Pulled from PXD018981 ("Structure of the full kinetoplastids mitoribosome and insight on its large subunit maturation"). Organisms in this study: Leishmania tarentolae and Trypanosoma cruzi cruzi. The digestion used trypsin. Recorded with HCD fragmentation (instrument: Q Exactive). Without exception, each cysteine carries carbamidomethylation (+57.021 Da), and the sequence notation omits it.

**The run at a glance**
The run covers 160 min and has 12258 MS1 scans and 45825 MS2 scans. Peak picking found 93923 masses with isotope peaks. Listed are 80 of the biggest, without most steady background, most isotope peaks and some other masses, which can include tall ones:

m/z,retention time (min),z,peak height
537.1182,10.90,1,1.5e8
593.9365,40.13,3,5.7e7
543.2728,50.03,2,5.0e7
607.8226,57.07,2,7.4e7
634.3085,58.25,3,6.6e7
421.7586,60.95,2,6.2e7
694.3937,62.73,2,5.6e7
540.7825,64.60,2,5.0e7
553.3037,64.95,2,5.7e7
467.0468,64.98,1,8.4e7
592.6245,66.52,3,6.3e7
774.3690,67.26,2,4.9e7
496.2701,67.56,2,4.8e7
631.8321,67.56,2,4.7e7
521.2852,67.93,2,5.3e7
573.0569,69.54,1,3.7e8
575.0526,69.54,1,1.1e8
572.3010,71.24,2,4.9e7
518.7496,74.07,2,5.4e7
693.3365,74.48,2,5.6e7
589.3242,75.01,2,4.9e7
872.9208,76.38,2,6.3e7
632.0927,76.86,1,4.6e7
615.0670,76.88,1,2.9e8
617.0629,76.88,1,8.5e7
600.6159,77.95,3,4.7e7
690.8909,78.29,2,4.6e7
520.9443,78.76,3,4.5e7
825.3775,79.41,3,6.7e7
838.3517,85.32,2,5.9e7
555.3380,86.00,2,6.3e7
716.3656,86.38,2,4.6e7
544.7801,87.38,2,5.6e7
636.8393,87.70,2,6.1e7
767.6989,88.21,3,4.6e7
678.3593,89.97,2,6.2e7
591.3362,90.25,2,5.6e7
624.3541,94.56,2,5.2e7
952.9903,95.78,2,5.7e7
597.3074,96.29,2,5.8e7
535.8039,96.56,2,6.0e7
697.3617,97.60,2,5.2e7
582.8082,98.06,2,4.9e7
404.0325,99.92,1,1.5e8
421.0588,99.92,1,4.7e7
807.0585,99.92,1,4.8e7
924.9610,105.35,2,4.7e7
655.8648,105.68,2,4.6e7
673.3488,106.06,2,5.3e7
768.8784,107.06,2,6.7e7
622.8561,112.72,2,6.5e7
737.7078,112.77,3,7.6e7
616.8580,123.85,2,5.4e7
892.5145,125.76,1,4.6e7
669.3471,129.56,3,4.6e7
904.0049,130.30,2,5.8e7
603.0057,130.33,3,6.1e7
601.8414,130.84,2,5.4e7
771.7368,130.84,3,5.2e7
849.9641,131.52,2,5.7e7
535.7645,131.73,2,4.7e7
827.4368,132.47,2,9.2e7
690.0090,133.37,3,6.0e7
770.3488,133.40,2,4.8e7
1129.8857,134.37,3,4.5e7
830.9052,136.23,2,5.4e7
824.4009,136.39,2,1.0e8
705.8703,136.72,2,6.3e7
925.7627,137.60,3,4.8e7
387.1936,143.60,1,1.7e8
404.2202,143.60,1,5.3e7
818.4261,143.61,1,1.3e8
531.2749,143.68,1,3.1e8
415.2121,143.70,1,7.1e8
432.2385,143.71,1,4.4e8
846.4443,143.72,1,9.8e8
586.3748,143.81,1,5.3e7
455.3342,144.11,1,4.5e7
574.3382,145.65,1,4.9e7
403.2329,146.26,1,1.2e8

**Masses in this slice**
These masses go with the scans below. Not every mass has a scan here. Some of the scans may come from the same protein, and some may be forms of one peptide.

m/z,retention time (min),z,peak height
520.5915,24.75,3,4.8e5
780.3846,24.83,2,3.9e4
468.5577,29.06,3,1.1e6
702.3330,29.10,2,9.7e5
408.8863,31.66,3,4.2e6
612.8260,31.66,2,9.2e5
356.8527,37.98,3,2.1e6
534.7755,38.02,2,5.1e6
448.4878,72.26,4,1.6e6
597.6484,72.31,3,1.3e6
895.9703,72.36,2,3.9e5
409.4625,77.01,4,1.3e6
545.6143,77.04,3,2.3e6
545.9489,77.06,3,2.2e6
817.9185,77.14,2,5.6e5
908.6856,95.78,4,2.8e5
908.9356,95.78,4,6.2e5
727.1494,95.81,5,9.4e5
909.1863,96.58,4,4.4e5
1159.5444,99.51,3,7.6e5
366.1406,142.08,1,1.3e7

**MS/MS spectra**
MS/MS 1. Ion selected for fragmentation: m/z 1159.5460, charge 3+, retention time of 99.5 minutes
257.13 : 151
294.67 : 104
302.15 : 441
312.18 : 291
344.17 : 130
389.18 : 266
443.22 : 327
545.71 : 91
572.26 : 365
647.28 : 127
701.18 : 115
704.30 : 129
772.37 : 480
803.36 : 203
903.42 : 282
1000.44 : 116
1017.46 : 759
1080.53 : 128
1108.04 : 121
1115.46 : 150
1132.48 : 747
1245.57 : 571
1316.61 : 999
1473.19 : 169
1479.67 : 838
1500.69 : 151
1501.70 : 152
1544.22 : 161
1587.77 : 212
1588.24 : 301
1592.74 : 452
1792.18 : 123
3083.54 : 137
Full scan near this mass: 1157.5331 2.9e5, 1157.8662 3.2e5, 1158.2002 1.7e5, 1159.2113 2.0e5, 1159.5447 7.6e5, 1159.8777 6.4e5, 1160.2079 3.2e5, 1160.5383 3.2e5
Hits:
1) AMVSSGGGGVTSEHKQQNQLYALDNMSIEMHR as its M+1 isotope, 0.99
Source protein: Mitochondrial ribosomal protein S18 (LtaPh_3623400, A0A640KWC9)
Peak assignments: {"1316.61": "y11+", "1479.67": "y12+", "1017.46": "y8+", "1132.48": "y9+", "1245.57": "y10+", "772.37": "y6+", "1592.74": "y13+", "302.15": "b3+", "572.26": "y4+", "443.22": "y3+", "312.18": "y2+", "903.42": "y7+", "389.18": "b4+", "803.36": "b10+", "1544.22": "y28++", "1500.69": "y27++", "1115.46": "y9-NH3+", "704.30": "b9+", "647.28": "b8+", "1000.44": "y8-NH3+"}

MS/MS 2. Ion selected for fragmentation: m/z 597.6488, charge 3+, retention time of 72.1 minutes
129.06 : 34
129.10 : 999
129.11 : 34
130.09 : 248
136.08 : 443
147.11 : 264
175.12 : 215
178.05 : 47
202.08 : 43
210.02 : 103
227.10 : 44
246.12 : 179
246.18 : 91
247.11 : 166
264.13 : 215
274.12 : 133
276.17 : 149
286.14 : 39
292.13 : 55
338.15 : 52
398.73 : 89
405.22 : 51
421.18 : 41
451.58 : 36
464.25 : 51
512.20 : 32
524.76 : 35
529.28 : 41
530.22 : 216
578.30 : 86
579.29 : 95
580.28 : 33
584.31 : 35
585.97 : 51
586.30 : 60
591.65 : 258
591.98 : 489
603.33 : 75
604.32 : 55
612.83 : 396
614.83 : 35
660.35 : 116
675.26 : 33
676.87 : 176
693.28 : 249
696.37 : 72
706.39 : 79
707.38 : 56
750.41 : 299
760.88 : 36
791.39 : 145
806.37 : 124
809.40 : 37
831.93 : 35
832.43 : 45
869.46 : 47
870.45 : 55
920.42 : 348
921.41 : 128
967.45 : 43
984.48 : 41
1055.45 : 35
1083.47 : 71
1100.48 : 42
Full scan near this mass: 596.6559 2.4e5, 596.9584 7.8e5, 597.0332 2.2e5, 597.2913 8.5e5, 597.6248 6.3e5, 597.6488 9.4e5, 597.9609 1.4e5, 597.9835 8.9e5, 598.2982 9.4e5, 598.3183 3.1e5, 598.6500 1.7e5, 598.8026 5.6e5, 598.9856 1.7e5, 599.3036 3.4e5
Hits:
1) QYFKGLEELHQSRR, 0.99
Source protein: Mitochondrial ribosomal protein S18 (LtaPh_3623400, A0A640KWC9)
Peak assignments: {"591.98": "precursor-NH3+++", "136.08": "imm Y", "612.83": "y10++", "750.41": "y12++", "591.65": "precursor-H2O+++", "175.12": "y1+", "264.13": "a2+", "676.87": "y11++", "274.12": "b2-H2O+", "398.73": "y6++", "604.32": "y10-NH3++", "292.13": "b2+", "529.28": "y4-NH3+", "421.18": "b3-H2O+"}
Likely also present: EREDYLNYKNSMVK [z=3] - y1+ 147.11, y2+ 246.18, y4+ 464.25, b4+ 530.22, y5+ 578.30, b5+ 693.28, y6+ 706.39, b6+ 806.37, y7+ 869.46, b8+ 1083.47

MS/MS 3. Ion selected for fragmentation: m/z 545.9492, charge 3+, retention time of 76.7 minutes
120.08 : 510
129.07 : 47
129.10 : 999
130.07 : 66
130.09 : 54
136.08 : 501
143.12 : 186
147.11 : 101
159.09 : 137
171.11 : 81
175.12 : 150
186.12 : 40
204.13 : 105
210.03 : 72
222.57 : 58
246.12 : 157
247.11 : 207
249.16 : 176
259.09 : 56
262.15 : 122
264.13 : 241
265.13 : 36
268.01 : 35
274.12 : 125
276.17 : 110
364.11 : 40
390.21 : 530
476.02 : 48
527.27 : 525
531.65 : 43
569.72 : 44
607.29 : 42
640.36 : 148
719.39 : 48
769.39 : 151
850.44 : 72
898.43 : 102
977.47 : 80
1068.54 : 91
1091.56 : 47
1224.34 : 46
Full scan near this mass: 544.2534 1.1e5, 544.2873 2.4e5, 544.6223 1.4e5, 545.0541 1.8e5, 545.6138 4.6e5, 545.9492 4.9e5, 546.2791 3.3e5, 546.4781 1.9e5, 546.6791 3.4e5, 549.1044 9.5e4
Hits:
1) QYFKGLEELHQSR as its M+1 isotope, 0.99
Source protein: Mitochondrial ribosomal protein S18 (LtaPh_3623400, A0A640KWC9)
Peak assignments: {"390.21": "y3+", "527.27": "y4+", "120.08": "imm F", "136.08": "imm Y", "264.13": "y4++", "143.12": "internal GL-CO", "769.39": "y6+", "175.12": "y1+", "640.36": "y5+", "274.12": "b2-H2O+", "262.15": "y2+", "276.17": "internal FK", "898.43": "y7+", "1068.54": "y9+", "171.11": "internal GL", "977.47": "b8-H2O+", "259.09": "internal EE", "719.39": "b6-H2O+", "607.29": "b5-NH3+", "186.12": "internal KG"}

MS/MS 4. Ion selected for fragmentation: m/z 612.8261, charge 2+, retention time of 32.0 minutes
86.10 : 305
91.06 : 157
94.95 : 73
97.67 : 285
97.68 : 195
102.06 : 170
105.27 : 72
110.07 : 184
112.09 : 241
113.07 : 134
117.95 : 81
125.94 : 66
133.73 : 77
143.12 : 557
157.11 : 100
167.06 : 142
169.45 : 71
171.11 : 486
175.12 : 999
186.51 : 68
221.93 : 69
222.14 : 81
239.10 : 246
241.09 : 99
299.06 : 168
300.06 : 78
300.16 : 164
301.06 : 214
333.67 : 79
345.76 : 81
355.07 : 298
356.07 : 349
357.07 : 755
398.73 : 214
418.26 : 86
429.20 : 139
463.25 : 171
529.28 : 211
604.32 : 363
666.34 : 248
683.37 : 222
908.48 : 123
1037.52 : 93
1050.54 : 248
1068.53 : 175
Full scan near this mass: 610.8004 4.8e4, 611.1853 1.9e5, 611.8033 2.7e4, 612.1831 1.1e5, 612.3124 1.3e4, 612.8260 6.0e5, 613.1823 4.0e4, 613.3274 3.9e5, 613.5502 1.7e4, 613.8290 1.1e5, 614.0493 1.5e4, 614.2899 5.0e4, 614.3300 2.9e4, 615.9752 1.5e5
Hits:
1) GLEELHQSRR, 0.99
Source protein: Mitochondrial ribosomal protein S18 (LtaPh_3623400, A0A640KWC9)
Peak assignments: {"175.12": "y1+", "143.12": "a2+", "171.11": "b2+", "604.32": "precursor-NH3++", "86.10": "imm L/I", "666.34": "y5-NH3+", "1050.54": "b9+", "112.09": "imm R-NH3", "683.37": "y5+", "398.73": "y6++", "529.28": "y4-NH3+", "110.07": "imm H", "463.25": "y7++", "102.06": "imm E", "300.16": "b3+", "429.20": "b4+", "908.48": "y7-NH3+", "157.11": "y1-H2O+", "1037.52": "y8-NH3+", "418.26": "y3+", "333.67": "y5-NH3++"}

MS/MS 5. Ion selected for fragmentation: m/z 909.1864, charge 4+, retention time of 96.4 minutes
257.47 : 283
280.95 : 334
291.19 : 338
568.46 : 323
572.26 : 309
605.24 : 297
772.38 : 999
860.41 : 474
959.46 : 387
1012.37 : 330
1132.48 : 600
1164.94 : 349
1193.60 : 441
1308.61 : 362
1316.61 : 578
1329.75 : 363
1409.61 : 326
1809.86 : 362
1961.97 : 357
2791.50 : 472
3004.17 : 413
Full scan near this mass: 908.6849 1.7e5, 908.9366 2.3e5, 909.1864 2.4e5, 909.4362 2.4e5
Hits:
1) RAMVSSGGGGVTSEHKQQNQLYALDNMSIEMHR as its M+2 isotope, 0.55
Source protein: Mitochondrial ribosomal protein S18 (LtaPh_3623400, A0A640KWC9), if the peptide is right
Peak assignments: {"772.38": "y6+", "1132.48": "y9+", "1316.61": "y11+", "860.41": "b10+", "959.46": "b11+", "572.26": "y4+"}

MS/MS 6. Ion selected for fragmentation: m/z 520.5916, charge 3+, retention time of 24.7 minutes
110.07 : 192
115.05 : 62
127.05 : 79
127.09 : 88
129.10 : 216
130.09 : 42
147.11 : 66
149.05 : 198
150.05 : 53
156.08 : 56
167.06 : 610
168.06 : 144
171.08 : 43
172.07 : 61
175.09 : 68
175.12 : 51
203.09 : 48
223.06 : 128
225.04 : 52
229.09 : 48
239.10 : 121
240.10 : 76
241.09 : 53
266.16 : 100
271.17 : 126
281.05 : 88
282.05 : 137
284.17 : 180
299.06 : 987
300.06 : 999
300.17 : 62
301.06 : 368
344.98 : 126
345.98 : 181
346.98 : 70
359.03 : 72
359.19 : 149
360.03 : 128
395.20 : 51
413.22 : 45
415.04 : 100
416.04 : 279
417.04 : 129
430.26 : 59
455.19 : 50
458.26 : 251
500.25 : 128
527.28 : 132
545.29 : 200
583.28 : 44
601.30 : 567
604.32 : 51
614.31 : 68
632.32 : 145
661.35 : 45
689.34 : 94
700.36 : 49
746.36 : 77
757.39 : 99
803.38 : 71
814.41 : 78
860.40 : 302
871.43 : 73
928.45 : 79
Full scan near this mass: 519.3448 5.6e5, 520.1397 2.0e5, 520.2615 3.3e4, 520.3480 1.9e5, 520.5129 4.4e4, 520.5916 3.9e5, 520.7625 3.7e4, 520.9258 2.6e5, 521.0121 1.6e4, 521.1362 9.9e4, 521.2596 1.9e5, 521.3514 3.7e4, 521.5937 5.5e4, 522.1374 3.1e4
Hits:
1) RAMVSSGGGGVTSEHK, 0.99
Source protein: Mitochondrial ribosomal protein S18 (LtaPh_3623400, A0A640KWC9)
Peak assignments: {"601.30": "y5+", "860.40": "b10+", "458.26": "b4+", "129.10": "y1-H2O+", "545.29": "b5+", "110.07": "imm H", "284.17": "y2+", "359.19": "b3+", "632.32": "b6+", "527.28": "b5-H2O+", "500.25": "y4+", "266.16": "y2-H2O+", "757.39": "y7+", "689.34": "b7+", "928.45": "y10+", "814.41": "y8+", "746.36": "b8+", "871.43": "y9+", "803.38": "b9+", "614.31": "b6-H2O+", "147.11": "y1+", "172.07": "internal GGG", "430.26": "a4+", "395.20": "y3-H2O+", "604.32": "a6+", "455.19": "internal TSEH", "700.36": "y6+", "229.09": "internal GGGG", "413.22": "y3+", "661.35": "a7+", "583.28": "y5-H2O+", "130.09": "y1-NH3+"}

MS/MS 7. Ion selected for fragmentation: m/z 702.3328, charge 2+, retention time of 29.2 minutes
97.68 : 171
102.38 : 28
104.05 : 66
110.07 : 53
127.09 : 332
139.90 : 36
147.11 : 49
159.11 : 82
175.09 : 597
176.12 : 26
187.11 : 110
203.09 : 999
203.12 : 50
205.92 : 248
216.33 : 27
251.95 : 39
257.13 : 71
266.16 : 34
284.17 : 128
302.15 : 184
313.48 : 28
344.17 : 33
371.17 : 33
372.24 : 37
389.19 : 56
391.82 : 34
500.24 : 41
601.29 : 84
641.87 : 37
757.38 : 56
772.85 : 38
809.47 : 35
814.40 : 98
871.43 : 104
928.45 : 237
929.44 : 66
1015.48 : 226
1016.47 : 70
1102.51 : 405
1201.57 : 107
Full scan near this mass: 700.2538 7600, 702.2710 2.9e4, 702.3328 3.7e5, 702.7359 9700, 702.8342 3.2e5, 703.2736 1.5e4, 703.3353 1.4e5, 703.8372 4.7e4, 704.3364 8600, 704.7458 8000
Compared with scan 6, the neutral mass is about 156.10 Da lighter. The peaks in common include scan 6's y1+, y2+, y4+, y5+, y7+, y8+, y9+ and y10+. Moved by the same mass: scan 6's b3+ to 203.09 (b2+ here), b4+ to 302.15 (b3+ here), b5+ to 389.19 (b4+ here).
Hits:
1) AMVSSGGGGVTSEHK, 0.99
Source protein: Mitochondrial ribosomal protein S18 (LtaPh_3623400, A0A640KWC9)
Peak assignments: {"203.09": "b2+", "175.09": "a2+", "1102.51": "y12+", "928.45": "y10+", "1015.48": "y11+", "302.15": "b3+", "284.17": "y2+", "187.11": "internal VS", "1201.57": "y13+", "871.43": "y9+", "814.40": "y8+", "601.29": "y5+", "159.11": "internal VS-CO", "104.05": "imm M", "389.19": "b4+", "757.38": "y7+", "110.07": "imm H", "147.11": "y1+", "500.24": "y4+", "266.16": "y2-H2O+", "371.17": "b4-H2O+"}

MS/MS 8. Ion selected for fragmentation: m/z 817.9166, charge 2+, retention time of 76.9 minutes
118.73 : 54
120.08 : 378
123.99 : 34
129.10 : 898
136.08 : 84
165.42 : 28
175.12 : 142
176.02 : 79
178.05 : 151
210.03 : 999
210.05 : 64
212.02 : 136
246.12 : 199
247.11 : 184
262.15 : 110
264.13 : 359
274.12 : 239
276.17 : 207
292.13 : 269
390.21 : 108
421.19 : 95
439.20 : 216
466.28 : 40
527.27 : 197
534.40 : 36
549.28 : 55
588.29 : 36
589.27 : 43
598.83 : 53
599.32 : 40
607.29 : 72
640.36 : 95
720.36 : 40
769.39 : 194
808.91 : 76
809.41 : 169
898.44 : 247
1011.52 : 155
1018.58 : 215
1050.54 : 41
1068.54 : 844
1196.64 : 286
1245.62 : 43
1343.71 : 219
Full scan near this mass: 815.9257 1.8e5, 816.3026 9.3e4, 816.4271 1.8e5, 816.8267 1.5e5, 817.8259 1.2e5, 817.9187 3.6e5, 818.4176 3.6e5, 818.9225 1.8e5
Against scan 2, this peptide measures about 156.11 Da lighter. The peaks in common include that scan's b2+ and y1+. Moved by the same mass, divided by the ion's charge: that scan's y11++ to 598.83 (y10++ here).
Hits:
1) QYFKGLEELHQSR, 0.99
Source protein: Mitochondrial ribosomal protein S18 (LtaPh_3623400, A0A640KWC9)
Peak assignments: {"1068.54": "y9+", "120.08": "imm F", "264.13": "a2+", "1196.64": "y10+", "292.13": "b2+", "898.44": "y7+", "274.12": "b2-H2O+", "1343.71": "y11+", "439.20": "b3+", "276.17": "internal FK", "527.27": "y4+", "769.39": "y6+", "809.41": "precursor-NH3++", "1011.52": "y8+", "175.12": "y1+", "262.15": "y2+", "390.21": "y3+", "421.19": "b3-H2O+", "640.36": "y5+", "136.08": "imm Y", "808.91": "precursor-H2O++", "607.29": "b5-NH3+", "549.28": "b4-H2O+", "598.83": "y10++", "1245.62": "b10+", "1050.54": "y9-H2O+", "720.36": "b6-NH3+"}

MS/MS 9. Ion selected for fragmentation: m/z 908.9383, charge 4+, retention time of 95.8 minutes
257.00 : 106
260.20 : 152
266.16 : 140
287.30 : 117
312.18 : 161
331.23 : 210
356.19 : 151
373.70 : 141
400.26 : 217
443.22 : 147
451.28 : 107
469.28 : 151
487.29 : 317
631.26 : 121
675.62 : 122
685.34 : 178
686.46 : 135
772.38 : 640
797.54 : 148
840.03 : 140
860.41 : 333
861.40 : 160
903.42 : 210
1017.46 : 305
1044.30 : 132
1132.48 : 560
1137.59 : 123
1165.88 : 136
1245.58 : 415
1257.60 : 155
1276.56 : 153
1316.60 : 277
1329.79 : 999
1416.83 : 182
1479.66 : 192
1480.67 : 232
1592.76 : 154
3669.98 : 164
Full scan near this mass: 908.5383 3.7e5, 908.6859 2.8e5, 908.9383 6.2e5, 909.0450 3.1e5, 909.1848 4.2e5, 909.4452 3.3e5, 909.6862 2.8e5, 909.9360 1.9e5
Hits:
1) RAMVSSGGGGVTSEHKQQNQLYALDNMSIEMHR as its M+1 isotope, 0.85
Source protein: Mitochondrial ribosomal protein S18 (LtaPh_3623400, A0A640KWC9)
Peak assignments: {"772.38": "y6+", "1132.48": "y9+", "1245.58": "y10+", "860.41": "b10+", "1017.46": "y8+", "1316.60": "y11+", "1480.67": "y12+ iso1", "903.42": "y7+", "1479.66": "y12+", "685.34": "y5+", "312.18": "y2+", "1592.76": "y13+", "356.19": "internal NQL", "443.22": "y3+", "266.16": "internal HK"}

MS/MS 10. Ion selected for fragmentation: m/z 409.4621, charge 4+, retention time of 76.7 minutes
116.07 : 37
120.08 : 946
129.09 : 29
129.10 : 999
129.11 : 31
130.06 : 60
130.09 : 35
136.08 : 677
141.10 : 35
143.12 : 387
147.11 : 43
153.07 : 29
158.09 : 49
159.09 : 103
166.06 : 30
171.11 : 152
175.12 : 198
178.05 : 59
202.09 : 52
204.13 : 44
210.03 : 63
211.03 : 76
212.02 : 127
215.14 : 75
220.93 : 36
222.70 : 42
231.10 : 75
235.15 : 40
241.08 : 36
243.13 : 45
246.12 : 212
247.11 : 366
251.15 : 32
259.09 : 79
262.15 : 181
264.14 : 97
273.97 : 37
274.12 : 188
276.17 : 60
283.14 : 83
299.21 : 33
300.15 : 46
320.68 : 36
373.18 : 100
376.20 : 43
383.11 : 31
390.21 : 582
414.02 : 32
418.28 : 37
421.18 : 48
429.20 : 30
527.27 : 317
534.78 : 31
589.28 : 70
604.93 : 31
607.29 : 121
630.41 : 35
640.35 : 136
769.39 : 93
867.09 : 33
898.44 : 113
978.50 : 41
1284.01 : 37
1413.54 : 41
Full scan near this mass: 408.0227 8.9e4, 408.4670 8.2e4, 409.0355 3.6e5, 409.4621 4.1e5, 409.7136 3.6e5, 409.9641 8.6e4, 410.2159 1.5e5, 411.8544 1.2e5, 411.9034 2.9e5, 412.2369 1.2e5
Same neutral mass as scan 8, at another charge and at about the same time. Recurring here: scan 8's y1+, y2+, y3+, y4+, y5+, y6+ and y7+.
Hits:
1) QYFKGLEELHQSR, 0.99
Source protein: Mitochondrial ribosomal protein S18 (LtaPh_3623400, A0A640KWC9)
Peak assignments: {"120.08": "imm F", "136.08": "imm Y", "390.21": "y3+", "143.12": "internal GL-CO", "527.27": "y4+", "175.12": "y1+", "274.12": "b2-H2O+", "262.15": "y2+", "171.11": "internal GL", "640.35": "y5+", "607.29": "b5-NH3+", "898.44": "y7+", "373.18": "y3-NH3+", "264.14": "y4++", "769.39": "y6+", "259.09": "internal EE", "215.14": "internal LE-CO", "231.10": "internal EE-CO", "276.17": "internal FK", "158.09": "y1-NH3+", "421.18": "b3-H2O+", "300.15": "y7+++", "243.13": "internal LE", "376.20": "y6-H2O++", "241.08": "internal EE-H2O", "320.68": "y5++", "299.21": "internal KGL", "251.15": "internal LH", "534.78": "y9++", "129.11": "imm R", "429.20": "internal GLEE"}

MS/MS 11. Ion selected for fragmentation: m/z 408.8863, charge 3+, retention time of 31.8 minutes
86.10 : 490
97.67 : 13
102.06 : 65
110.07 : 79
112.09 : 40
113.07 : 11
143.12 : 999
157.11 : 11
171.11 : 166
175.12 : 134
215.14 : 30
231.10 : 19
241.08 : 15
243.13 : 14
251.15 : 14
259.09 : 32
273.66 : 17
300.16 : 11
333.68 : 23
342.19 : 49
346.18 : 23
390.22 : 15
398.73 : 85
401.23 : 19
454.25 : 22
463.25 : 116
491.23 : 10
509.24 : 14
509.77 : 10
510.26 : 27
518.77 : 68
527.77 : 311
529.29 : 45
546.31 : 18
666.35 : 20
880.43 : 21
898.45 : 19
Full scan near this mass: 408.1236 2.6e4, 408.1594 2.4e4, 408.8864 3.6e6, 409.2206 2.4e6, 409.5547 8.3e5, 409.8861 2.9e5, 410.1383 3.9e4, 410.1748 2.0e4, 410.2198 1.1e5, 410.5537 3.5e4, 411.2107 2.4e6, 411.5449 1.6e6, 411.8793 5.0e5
Same neutral mass as scan 4, at another charge and at about the same time. Recurring here: scan 4's b2+, b3+, y1+, y6++ and y7++.
Hits:
1) GLEELHQSRR, 0.99
Source protein: Mitochondrial ribosomal protein S18 (LtaPh_3623400, A0A640KWC9)
Peak assignments: {"143.12": "a2+", "86.10": "imm L/I", "527.77": "y8++", "171.11": "b2+", "175.12": "y1+", "463.25": "y7++", "398.73": "y6++", "110.07": "imm H", "518.77": "y8-H2O++", "102.06": "imm E", "342.19": "y5++", "529.29": "y4-NH3+", "112.09": "imm R-NH3", "259.09": "internal EE", "215.14": "internal LE-CO", "333.68": "y5-NH3++", "454.25": "y7-H2O++", "666.35": "y5-NH3+", "401.23": "y3-NH3+", "231.10": "internal EE-CO", "546.31": "y4+", "273.66": "y4++", "390.22": "y6-NH3++", "241.08": "internal EE-H2O", "251.15": "internal LH", "243.13": "internal LE", "157.11": "y1-H2O+", "300.16": "b3+"}

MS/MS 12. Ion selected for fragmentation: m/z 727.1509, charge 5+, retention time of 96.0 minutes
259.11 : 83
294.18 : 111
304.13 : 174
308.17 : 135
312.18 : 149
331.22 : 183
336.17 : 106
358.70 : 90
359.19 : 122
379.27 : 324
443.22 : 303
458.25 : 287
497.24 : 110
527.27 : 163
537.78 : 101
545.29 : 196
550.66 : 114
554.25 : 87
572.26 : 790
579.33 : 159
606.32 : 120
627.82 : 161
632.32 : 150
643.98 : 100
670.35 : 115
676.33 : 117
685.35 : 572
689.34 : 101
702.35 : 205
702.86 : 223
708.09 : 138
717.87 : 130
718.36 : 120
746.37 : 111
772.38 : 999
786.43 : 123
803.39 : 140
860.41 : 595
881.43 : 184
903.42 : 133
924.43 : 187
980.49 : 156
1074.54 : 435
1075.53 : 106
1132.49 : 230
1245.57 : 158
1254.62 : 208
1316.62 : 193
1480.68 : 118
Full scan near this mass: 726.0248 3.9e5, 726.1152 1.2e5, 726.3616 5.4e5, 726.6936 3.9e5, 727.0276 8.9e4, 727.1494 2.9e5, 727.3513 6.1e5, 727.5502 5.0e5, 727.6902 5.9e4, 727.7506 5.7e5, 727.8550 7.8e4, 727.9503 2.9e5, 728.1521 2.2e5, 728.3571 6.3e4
Compared with scan 6, this peptide measures about 2071.97 Da heavier. Shared peaks include that scan's b3+, b4+, b5+, b6+, b7+, b8+, b9+ and b10+.
Hits:
1) RAMVSSGGGGVTSEHKQQNQLYALDNMSIEMHR, 0.99
Source protein: Mitochondrial ribosomal protein S18 (LtaPh_3623400, A0A640KWC9)
Peak assignments: {"772.38": "y6+", "572.26": "y4+", "860.41": "b10+", "685.35": "y5+", "443.22": "y3+", "458.25": "b4+", "1132.49": "y9+", "545.29": "b5+", "1316.62": "y11+", "527.27": "b5-H2O+", "1245.57": "y10+", "632.32": "b6+", "312.18": "y2+", "803.39": "b9+", "903.42": "y7+", "359.19": "b3+", "718.36": "b21+++", "746.37": "b8+", "336.17": "b7-H2O++", "689.34": "b7+", "554.25": "y4-H2O+"}

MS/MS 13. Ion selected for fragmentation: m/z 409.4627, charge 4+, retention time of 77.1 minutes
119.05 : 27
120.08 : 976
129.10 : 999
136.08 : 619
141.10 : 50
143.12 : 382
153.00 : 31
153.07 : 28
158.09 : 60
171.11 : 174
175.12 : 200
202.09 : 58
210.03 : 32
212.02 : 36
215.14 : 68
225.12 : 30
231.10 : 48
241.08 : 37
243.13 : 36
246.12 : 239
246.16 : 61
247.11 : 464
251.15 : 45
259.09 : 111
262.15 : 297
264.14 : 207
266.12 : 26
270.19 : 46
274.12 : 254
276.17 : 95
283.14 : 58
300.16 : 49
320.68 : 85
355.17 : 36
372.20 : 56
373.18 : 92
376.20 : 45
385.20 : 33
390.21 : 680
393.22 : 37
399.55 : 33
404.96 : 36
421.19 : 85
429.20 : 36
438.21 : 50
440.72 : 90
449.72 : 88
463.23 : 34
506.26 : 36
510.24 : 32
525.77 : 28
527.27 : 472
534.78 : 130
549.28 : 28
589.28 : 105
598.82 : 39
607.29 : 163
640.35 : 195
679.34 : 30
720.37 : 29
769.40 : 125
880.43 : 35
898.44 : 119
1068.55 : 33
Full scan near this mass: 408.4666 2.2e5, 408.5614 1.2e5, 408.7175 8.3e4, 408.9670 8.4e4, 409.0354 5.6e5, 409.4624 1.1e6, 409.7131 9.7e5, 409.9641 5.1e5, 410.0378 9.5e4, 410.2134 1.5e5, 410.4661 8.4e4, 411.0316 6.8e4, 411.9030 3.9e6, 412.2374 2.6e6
Same precursor as scan 10 and at about the same time. Recurring here: scan 10's y3+, y4+, y4++, y5+, y5++, y6+, y7+ and y9++.
Hits:
1) QYFKGLEELHQSR, 0.99
Source protein: Mitochondrial ribosomal protein S18 (LtaPh_3623400, A0A640KWC9)
Peak assignments: {"120.08": "imm F", "390.21": "y3+", "136.08": "imm Y", "527.27": "y4+", "143.12": "internal GL-CO", "262.15": "y2+", "274.12": "b2-H2O+", "264.14": "y4++", "175.12": "y1+", "640.35": "y5+", "171.11": "internal GL", "607.29": "b5-NH3+", "534.78": "y9++", "769.40": "y6+", "898.44": "y7+", "259.09": "internal EE", "276.17": "internal FK", "373.18": "y3-NH3+", "440.72": "y7-H2O++", "449.72": "y7++", "320.68": "y5++", "421.19": "b3-H2O+", "215.14": "internal LE-CO", "158.09": "y1-NH3+", "372.20": "y3-H2O+", "300.16": "internal GLE", "231.10": "internal EE-CO", "376.20": "y6-H2O++", "251.15": "internal LH", "598.82": "y10++", "241.08": "internal EE-H2O", "506.26": "y8++", "243.13": "internal LE", "404.96": "precursor-H2O++++", "429.20": "internal GLEE", "880.43": "y7-H2O+", "385.20": "y6++", "399.55": "y10+++", "1068.55": "y9+", "510.24": "y4-NH3+", "225.12": "internal LE-H2O", "720.37": "b6-NH3+", "525.77": "y9-H2O++", "549.28": "b4-H2O+", "266.12": "internal HQ"}

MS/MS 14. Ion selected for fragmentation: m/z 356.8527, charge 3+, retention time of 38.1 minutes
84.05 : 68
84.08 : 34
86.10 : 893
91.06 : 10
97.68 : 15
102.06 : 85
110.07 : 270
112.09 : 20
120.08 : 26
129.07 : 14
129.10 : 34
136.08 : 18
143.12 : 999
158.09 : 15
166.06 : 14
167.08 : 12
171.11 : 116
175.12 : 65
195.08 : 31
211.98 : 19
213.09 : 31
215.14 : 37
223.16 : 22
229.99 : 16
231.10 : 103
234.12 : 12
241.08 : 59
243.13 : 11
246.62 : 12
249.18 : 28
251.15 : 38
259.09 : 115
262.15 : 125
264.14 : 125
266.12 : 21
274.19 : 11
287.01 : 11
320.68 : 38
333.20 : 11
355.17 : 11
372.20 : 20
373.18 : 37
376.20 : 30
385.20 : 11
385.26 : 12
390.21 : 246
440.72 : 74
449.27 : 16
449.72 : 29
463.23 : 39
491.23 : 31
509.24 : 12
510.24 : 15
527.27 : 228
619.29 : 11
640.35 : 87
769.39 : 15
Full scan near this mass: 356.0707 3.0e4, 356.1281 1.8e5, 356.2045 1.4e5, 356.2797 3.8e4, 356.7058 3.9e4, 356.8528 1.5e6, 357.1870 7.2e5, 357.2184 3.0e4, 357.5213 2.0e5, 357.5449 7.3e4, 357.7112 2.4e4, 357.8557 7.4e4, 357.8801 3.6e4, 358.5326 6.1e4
Against scan 11, this peptide measures about 156.10 Da lighter. Recurring here: that scan's b2+ and y1+. Shifted by that mass, divided by the ion's charge: scan 11's y4+ to 390.21 (y3+ here), y5++ to 264.14 (y4++ here), y6++ to 320.68 (y5++ here), y7++ to 385.20 (y6++ here), y8++ to 449.72 (y7++ here).
Hits:
1) GLEELHQSR, 0.99
Source protein: Mitochondrial ribosomal protein S18 (LtaPh_3623400, A0A640KWC9)
Peak assignments: {"143.12": "a2+", "86.10": "imm L/I", "110.07": "imm H", "390.21": "y3+", "527.27": "y4+", "262.15": "y2+", "264.14": "y4++", "171.11": "b2+", "259.09": "internal EE", "231.10": "internal EE-CO", "640.35": "y5+", "102.06": "imm E", "440.72": "y7-H2O++", "84.05": "imm E-H2O", "175.12": "y1+", "241.08": "internal EE-H2O", "251.15": "internal LH", "320.68": "y5++", "215.14": "internal LE-CO", "373.18": "y3-NH3+", "376.20": "y6-H2O++", "449.72": "y7++", "223.16": "internal LH-CO", "266.12": "internal HQ", "112.09": "imm R-NH3", "158.09": "y1-NH3+", "769.39": "y6+", "510.24": "y4-NH3+", "385.20": "y6++", "243.13": "internal LE"}

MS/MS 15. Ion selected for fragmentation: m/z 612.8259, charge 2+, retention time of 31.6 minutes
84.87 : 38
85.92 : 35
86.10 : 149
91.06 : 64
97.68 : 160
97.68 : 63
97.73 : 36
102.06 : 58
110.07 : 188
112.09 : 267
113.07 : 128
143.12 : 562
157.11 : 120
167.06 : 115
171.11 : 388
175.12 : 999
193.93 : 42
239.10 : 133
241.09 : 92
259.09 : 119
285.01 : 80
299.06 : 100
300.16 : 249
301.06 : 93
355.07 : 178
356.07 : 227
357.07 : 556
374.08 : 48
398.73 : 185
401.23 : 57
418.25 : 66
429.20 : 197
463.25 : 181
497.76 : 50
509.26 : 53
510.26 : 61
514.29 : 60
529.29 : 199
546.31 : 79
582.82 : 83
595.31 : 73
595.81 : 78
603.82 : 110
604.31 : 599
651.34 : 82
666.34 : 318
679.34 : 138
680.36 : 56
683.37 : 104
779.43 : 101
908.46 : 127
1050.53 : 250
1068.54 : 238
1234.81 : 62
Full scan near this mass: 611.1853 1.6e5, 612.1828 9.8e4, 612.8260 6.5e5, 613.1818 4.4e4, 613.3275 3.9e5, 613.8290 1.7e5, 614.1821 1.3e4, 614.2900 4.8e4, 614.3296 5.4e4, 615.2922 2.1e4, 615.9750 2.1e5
Same neutral mass as scan 11, in a different charge state and at about the same time. The peaks in common include scan 11's b2+, b3+, y1+, y4+, y6++ and y7++.
Hits:
1) GLEELHQSRR, 0.99
Source protein: Mitochondrial ribosomal protein S18 (LtaPh_3623400, A0A640KWC9)
Peak assignments: {"175.12": "y1+", "604.31": "precursor-NH3++", "143.12": "a2+", "171.11": "b2+", "666.34": "y5-NH3+", "112.09": "imm R-NH3", "1050.53": "b9+", "300.16": "b3+", "529.29": "y4-NH3+", "429.20": "b4+", "110.07": "imm H", "398.73": "y6++", "463.25": "y7++", "86.10": "imm L/I", "679.34": "b6+", "908.46": "y7-NH3+", "157.11": "y1-H2O+", "259.09": "internal EE", "603.82": "precursor-H2O++", "683.37": "y5+", "779.43": "y6-NH3+", "651.34": "a6+", "546.31": "y4+", "418.25": "y3+", "102.06": "imm E", "401.23": "y3-NH3+", "509.26": "internal HQSR"}

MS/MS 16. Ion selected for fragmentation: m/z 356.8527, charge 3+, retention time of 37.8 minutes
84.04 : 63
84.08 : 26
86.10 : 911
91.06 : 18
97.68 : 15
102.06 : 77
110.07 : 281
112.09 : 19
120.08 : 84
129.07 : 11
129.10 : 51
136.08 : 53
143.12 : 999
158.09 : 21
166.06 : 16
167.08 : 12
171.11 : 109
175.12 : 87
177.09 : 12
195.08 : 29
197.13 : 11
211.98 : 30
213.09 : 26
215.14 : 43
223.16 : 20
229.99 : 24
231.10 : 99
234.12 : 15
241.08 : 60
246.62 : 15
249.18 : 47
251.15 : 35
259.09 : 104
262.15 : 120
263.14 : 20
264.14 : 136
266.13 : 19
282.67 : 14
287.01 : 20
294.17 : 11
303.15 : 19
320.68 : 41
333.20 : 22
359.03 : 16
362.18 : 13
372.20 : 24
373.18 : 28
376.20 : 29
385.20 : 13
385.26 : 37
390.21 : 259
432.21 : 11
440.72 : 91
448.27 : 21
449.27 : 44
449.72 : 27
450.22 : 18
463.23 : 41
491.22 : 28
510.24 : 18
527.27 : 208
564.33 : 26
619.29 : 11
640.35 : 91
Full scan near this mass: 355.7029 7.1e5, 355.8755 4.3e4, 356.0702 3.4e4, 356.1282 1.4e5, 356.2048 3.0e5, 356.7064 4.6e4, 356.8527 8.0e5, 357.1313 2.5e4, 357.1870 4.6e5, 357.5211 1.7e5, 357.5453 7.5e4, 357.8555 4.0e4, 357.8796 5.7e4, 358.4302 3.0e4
Same precursor as scan 14 and at about the same time. Shared peaks include that scan's y2+, y3+, y4+, y4++, y5+, y5++, y6++ and y7++.
Hits:
1) GLEELHQSR, 0.99
Source protein: Mitochondrial ribosomal protein S18 (LtaPh_3623400, A0A640KWC9)
Peak assignments: {"143.12": "a2+", "86.10": "imm L/I", "110.07": "imm H", "390.21": "y3+", "527.27": "y4+", "264.14": "y4++", "262.15": "y2+", "171.11": "b2+", "259.09": "internal EE", "231.10": "internal EE-CO", "440.72": "y7-H2O++", "640.35": "y5+", "175.12": "y1+", "102.06": "imm E", "84.04": "imm E-H2O", "241.08": "internal EE-H2O", "320.68": "y5++", "251.15": "internal LH", "376.20": "y6-H2O++", "373.18": "y3-NH3+", "449.72": "y7++", "372.20": "y3-H2O+", "158.09": "y1-NH3+", "223.16": "internal LH-CO", "112.09": "imm R-NH3", "266.13": "internal HQ", "510.24": "y4-NH3+", "385.20": "y6++"}

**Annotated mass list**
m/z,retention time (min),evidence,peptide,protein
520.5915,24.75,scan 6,RAMVSSGGGGVTSEHK,Mitochondrial ribosomal protein S18 (A0A640KWC9)
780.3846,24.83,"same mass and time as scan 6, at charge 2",RAMVSSGGGGVTSEHK,Mitochondrial ribosomal protein S18 (A0A640KWC9)
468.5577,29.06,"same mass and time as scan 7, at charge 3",AMVSSGGGGVTSEHK,Mitochondrial ribosomal protein S18 (A0A640KWC9)
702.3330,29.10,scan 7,AMVSSGGGGVTSEHK,Mitochondrial ribosomal protein S18 (A0A640KWC9)
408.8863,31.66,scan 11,GLEELHQSRR,Mitochondrial ribosomal protein S18 (A0A640KWC9)
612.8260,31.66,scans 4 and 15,GLEELHQSRR,Mitochondrial ribosomal protein S18 (A0A640KWC9)
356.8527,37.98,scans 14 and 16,GLEELHQSR,Mitochondrial ribosomal protein S18 (A0A640KWC9)
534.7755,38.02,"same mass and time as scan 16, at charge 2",GLEELHQSR,Mitochondrial ribosomal protein S18 (A0A640KWC9)
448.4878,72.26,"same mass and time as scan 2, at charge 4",QYFKGLEELHQSRR,Mitochondrial ribosomal protein S18 (A0A640KWC9)
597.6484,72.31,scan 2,QYFKGLEELHQSRR,Mitochondrial ribosomal protein S18 (A0A640KWC9)
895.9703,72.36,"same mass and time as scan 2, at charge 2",QYFKGLEELHQSRR,Mitochondrial ribosomal protein S18 (A0A640KWC9)
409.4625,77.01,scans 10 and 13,QYFKGLEELHQSR,Mitochondrial ribosomal protein S18 (A0A640KWC9)
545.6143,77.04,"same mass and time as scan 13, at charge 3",QYFKGLEELHQSR,Mitochondrial ribosomal protein S18 (A0A640KWC9)
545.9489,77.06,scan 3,QYFKGLEELHQSR as its M+1 isotope,Mitochondrial ribosomal protein S18 (A0A640KWC9)
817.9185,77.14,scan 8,QYFKGLEELHQSR,Mitochondrial ribosomal protein S18 (A0A640KWC9)
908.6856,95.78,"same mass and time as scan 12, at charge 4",RAMVSSGGGGVTSEHKQQNQLYALDNMSIEMHR,Mitochondrial ribosomal protein S18 (A0A640KWC9)
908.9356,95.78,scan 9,RAMVSSGGGGVTSEHKQQNQLYALDNMSIEMHR as its M+1 isotope,Mitochondrial ribosomal protein S18 (A0A640KWC9)
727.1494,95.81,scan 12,RAMVSSGGGGVTSEHKQQNQLYALDNMSIEMHR,Mitochondrial ribosomal protein S18 (A0A640KWC9)
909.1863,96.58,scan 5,RAMVSSGGGGVTSEHKQQNQLYALDNMSIEMHR as its M+2 isotope (uncertain),"Mitochondrial ribosomal protein S18 (A0A640KWC9), if the peptide is right"
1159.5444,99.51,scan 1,AMVSSGGGGVTSEHKQQNQLYALDNMSIEMHR as its M+1 isotope,Mitochondrial ribosomal protein S18 (A0A640KWC9)
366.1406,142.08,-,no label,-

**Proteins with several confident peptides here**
- Scans 1, 2, 3, 4, 6, 7, 8, 9, 10, 11, 12, 13, 14, 15 and 16: 8 peptides of Mitochondrial ribosomal protein S18 (LtaPh_3623400, A0A640KWC9). These scans cover residues 225-270 of its 325 residues. Scan 5 may belong here too.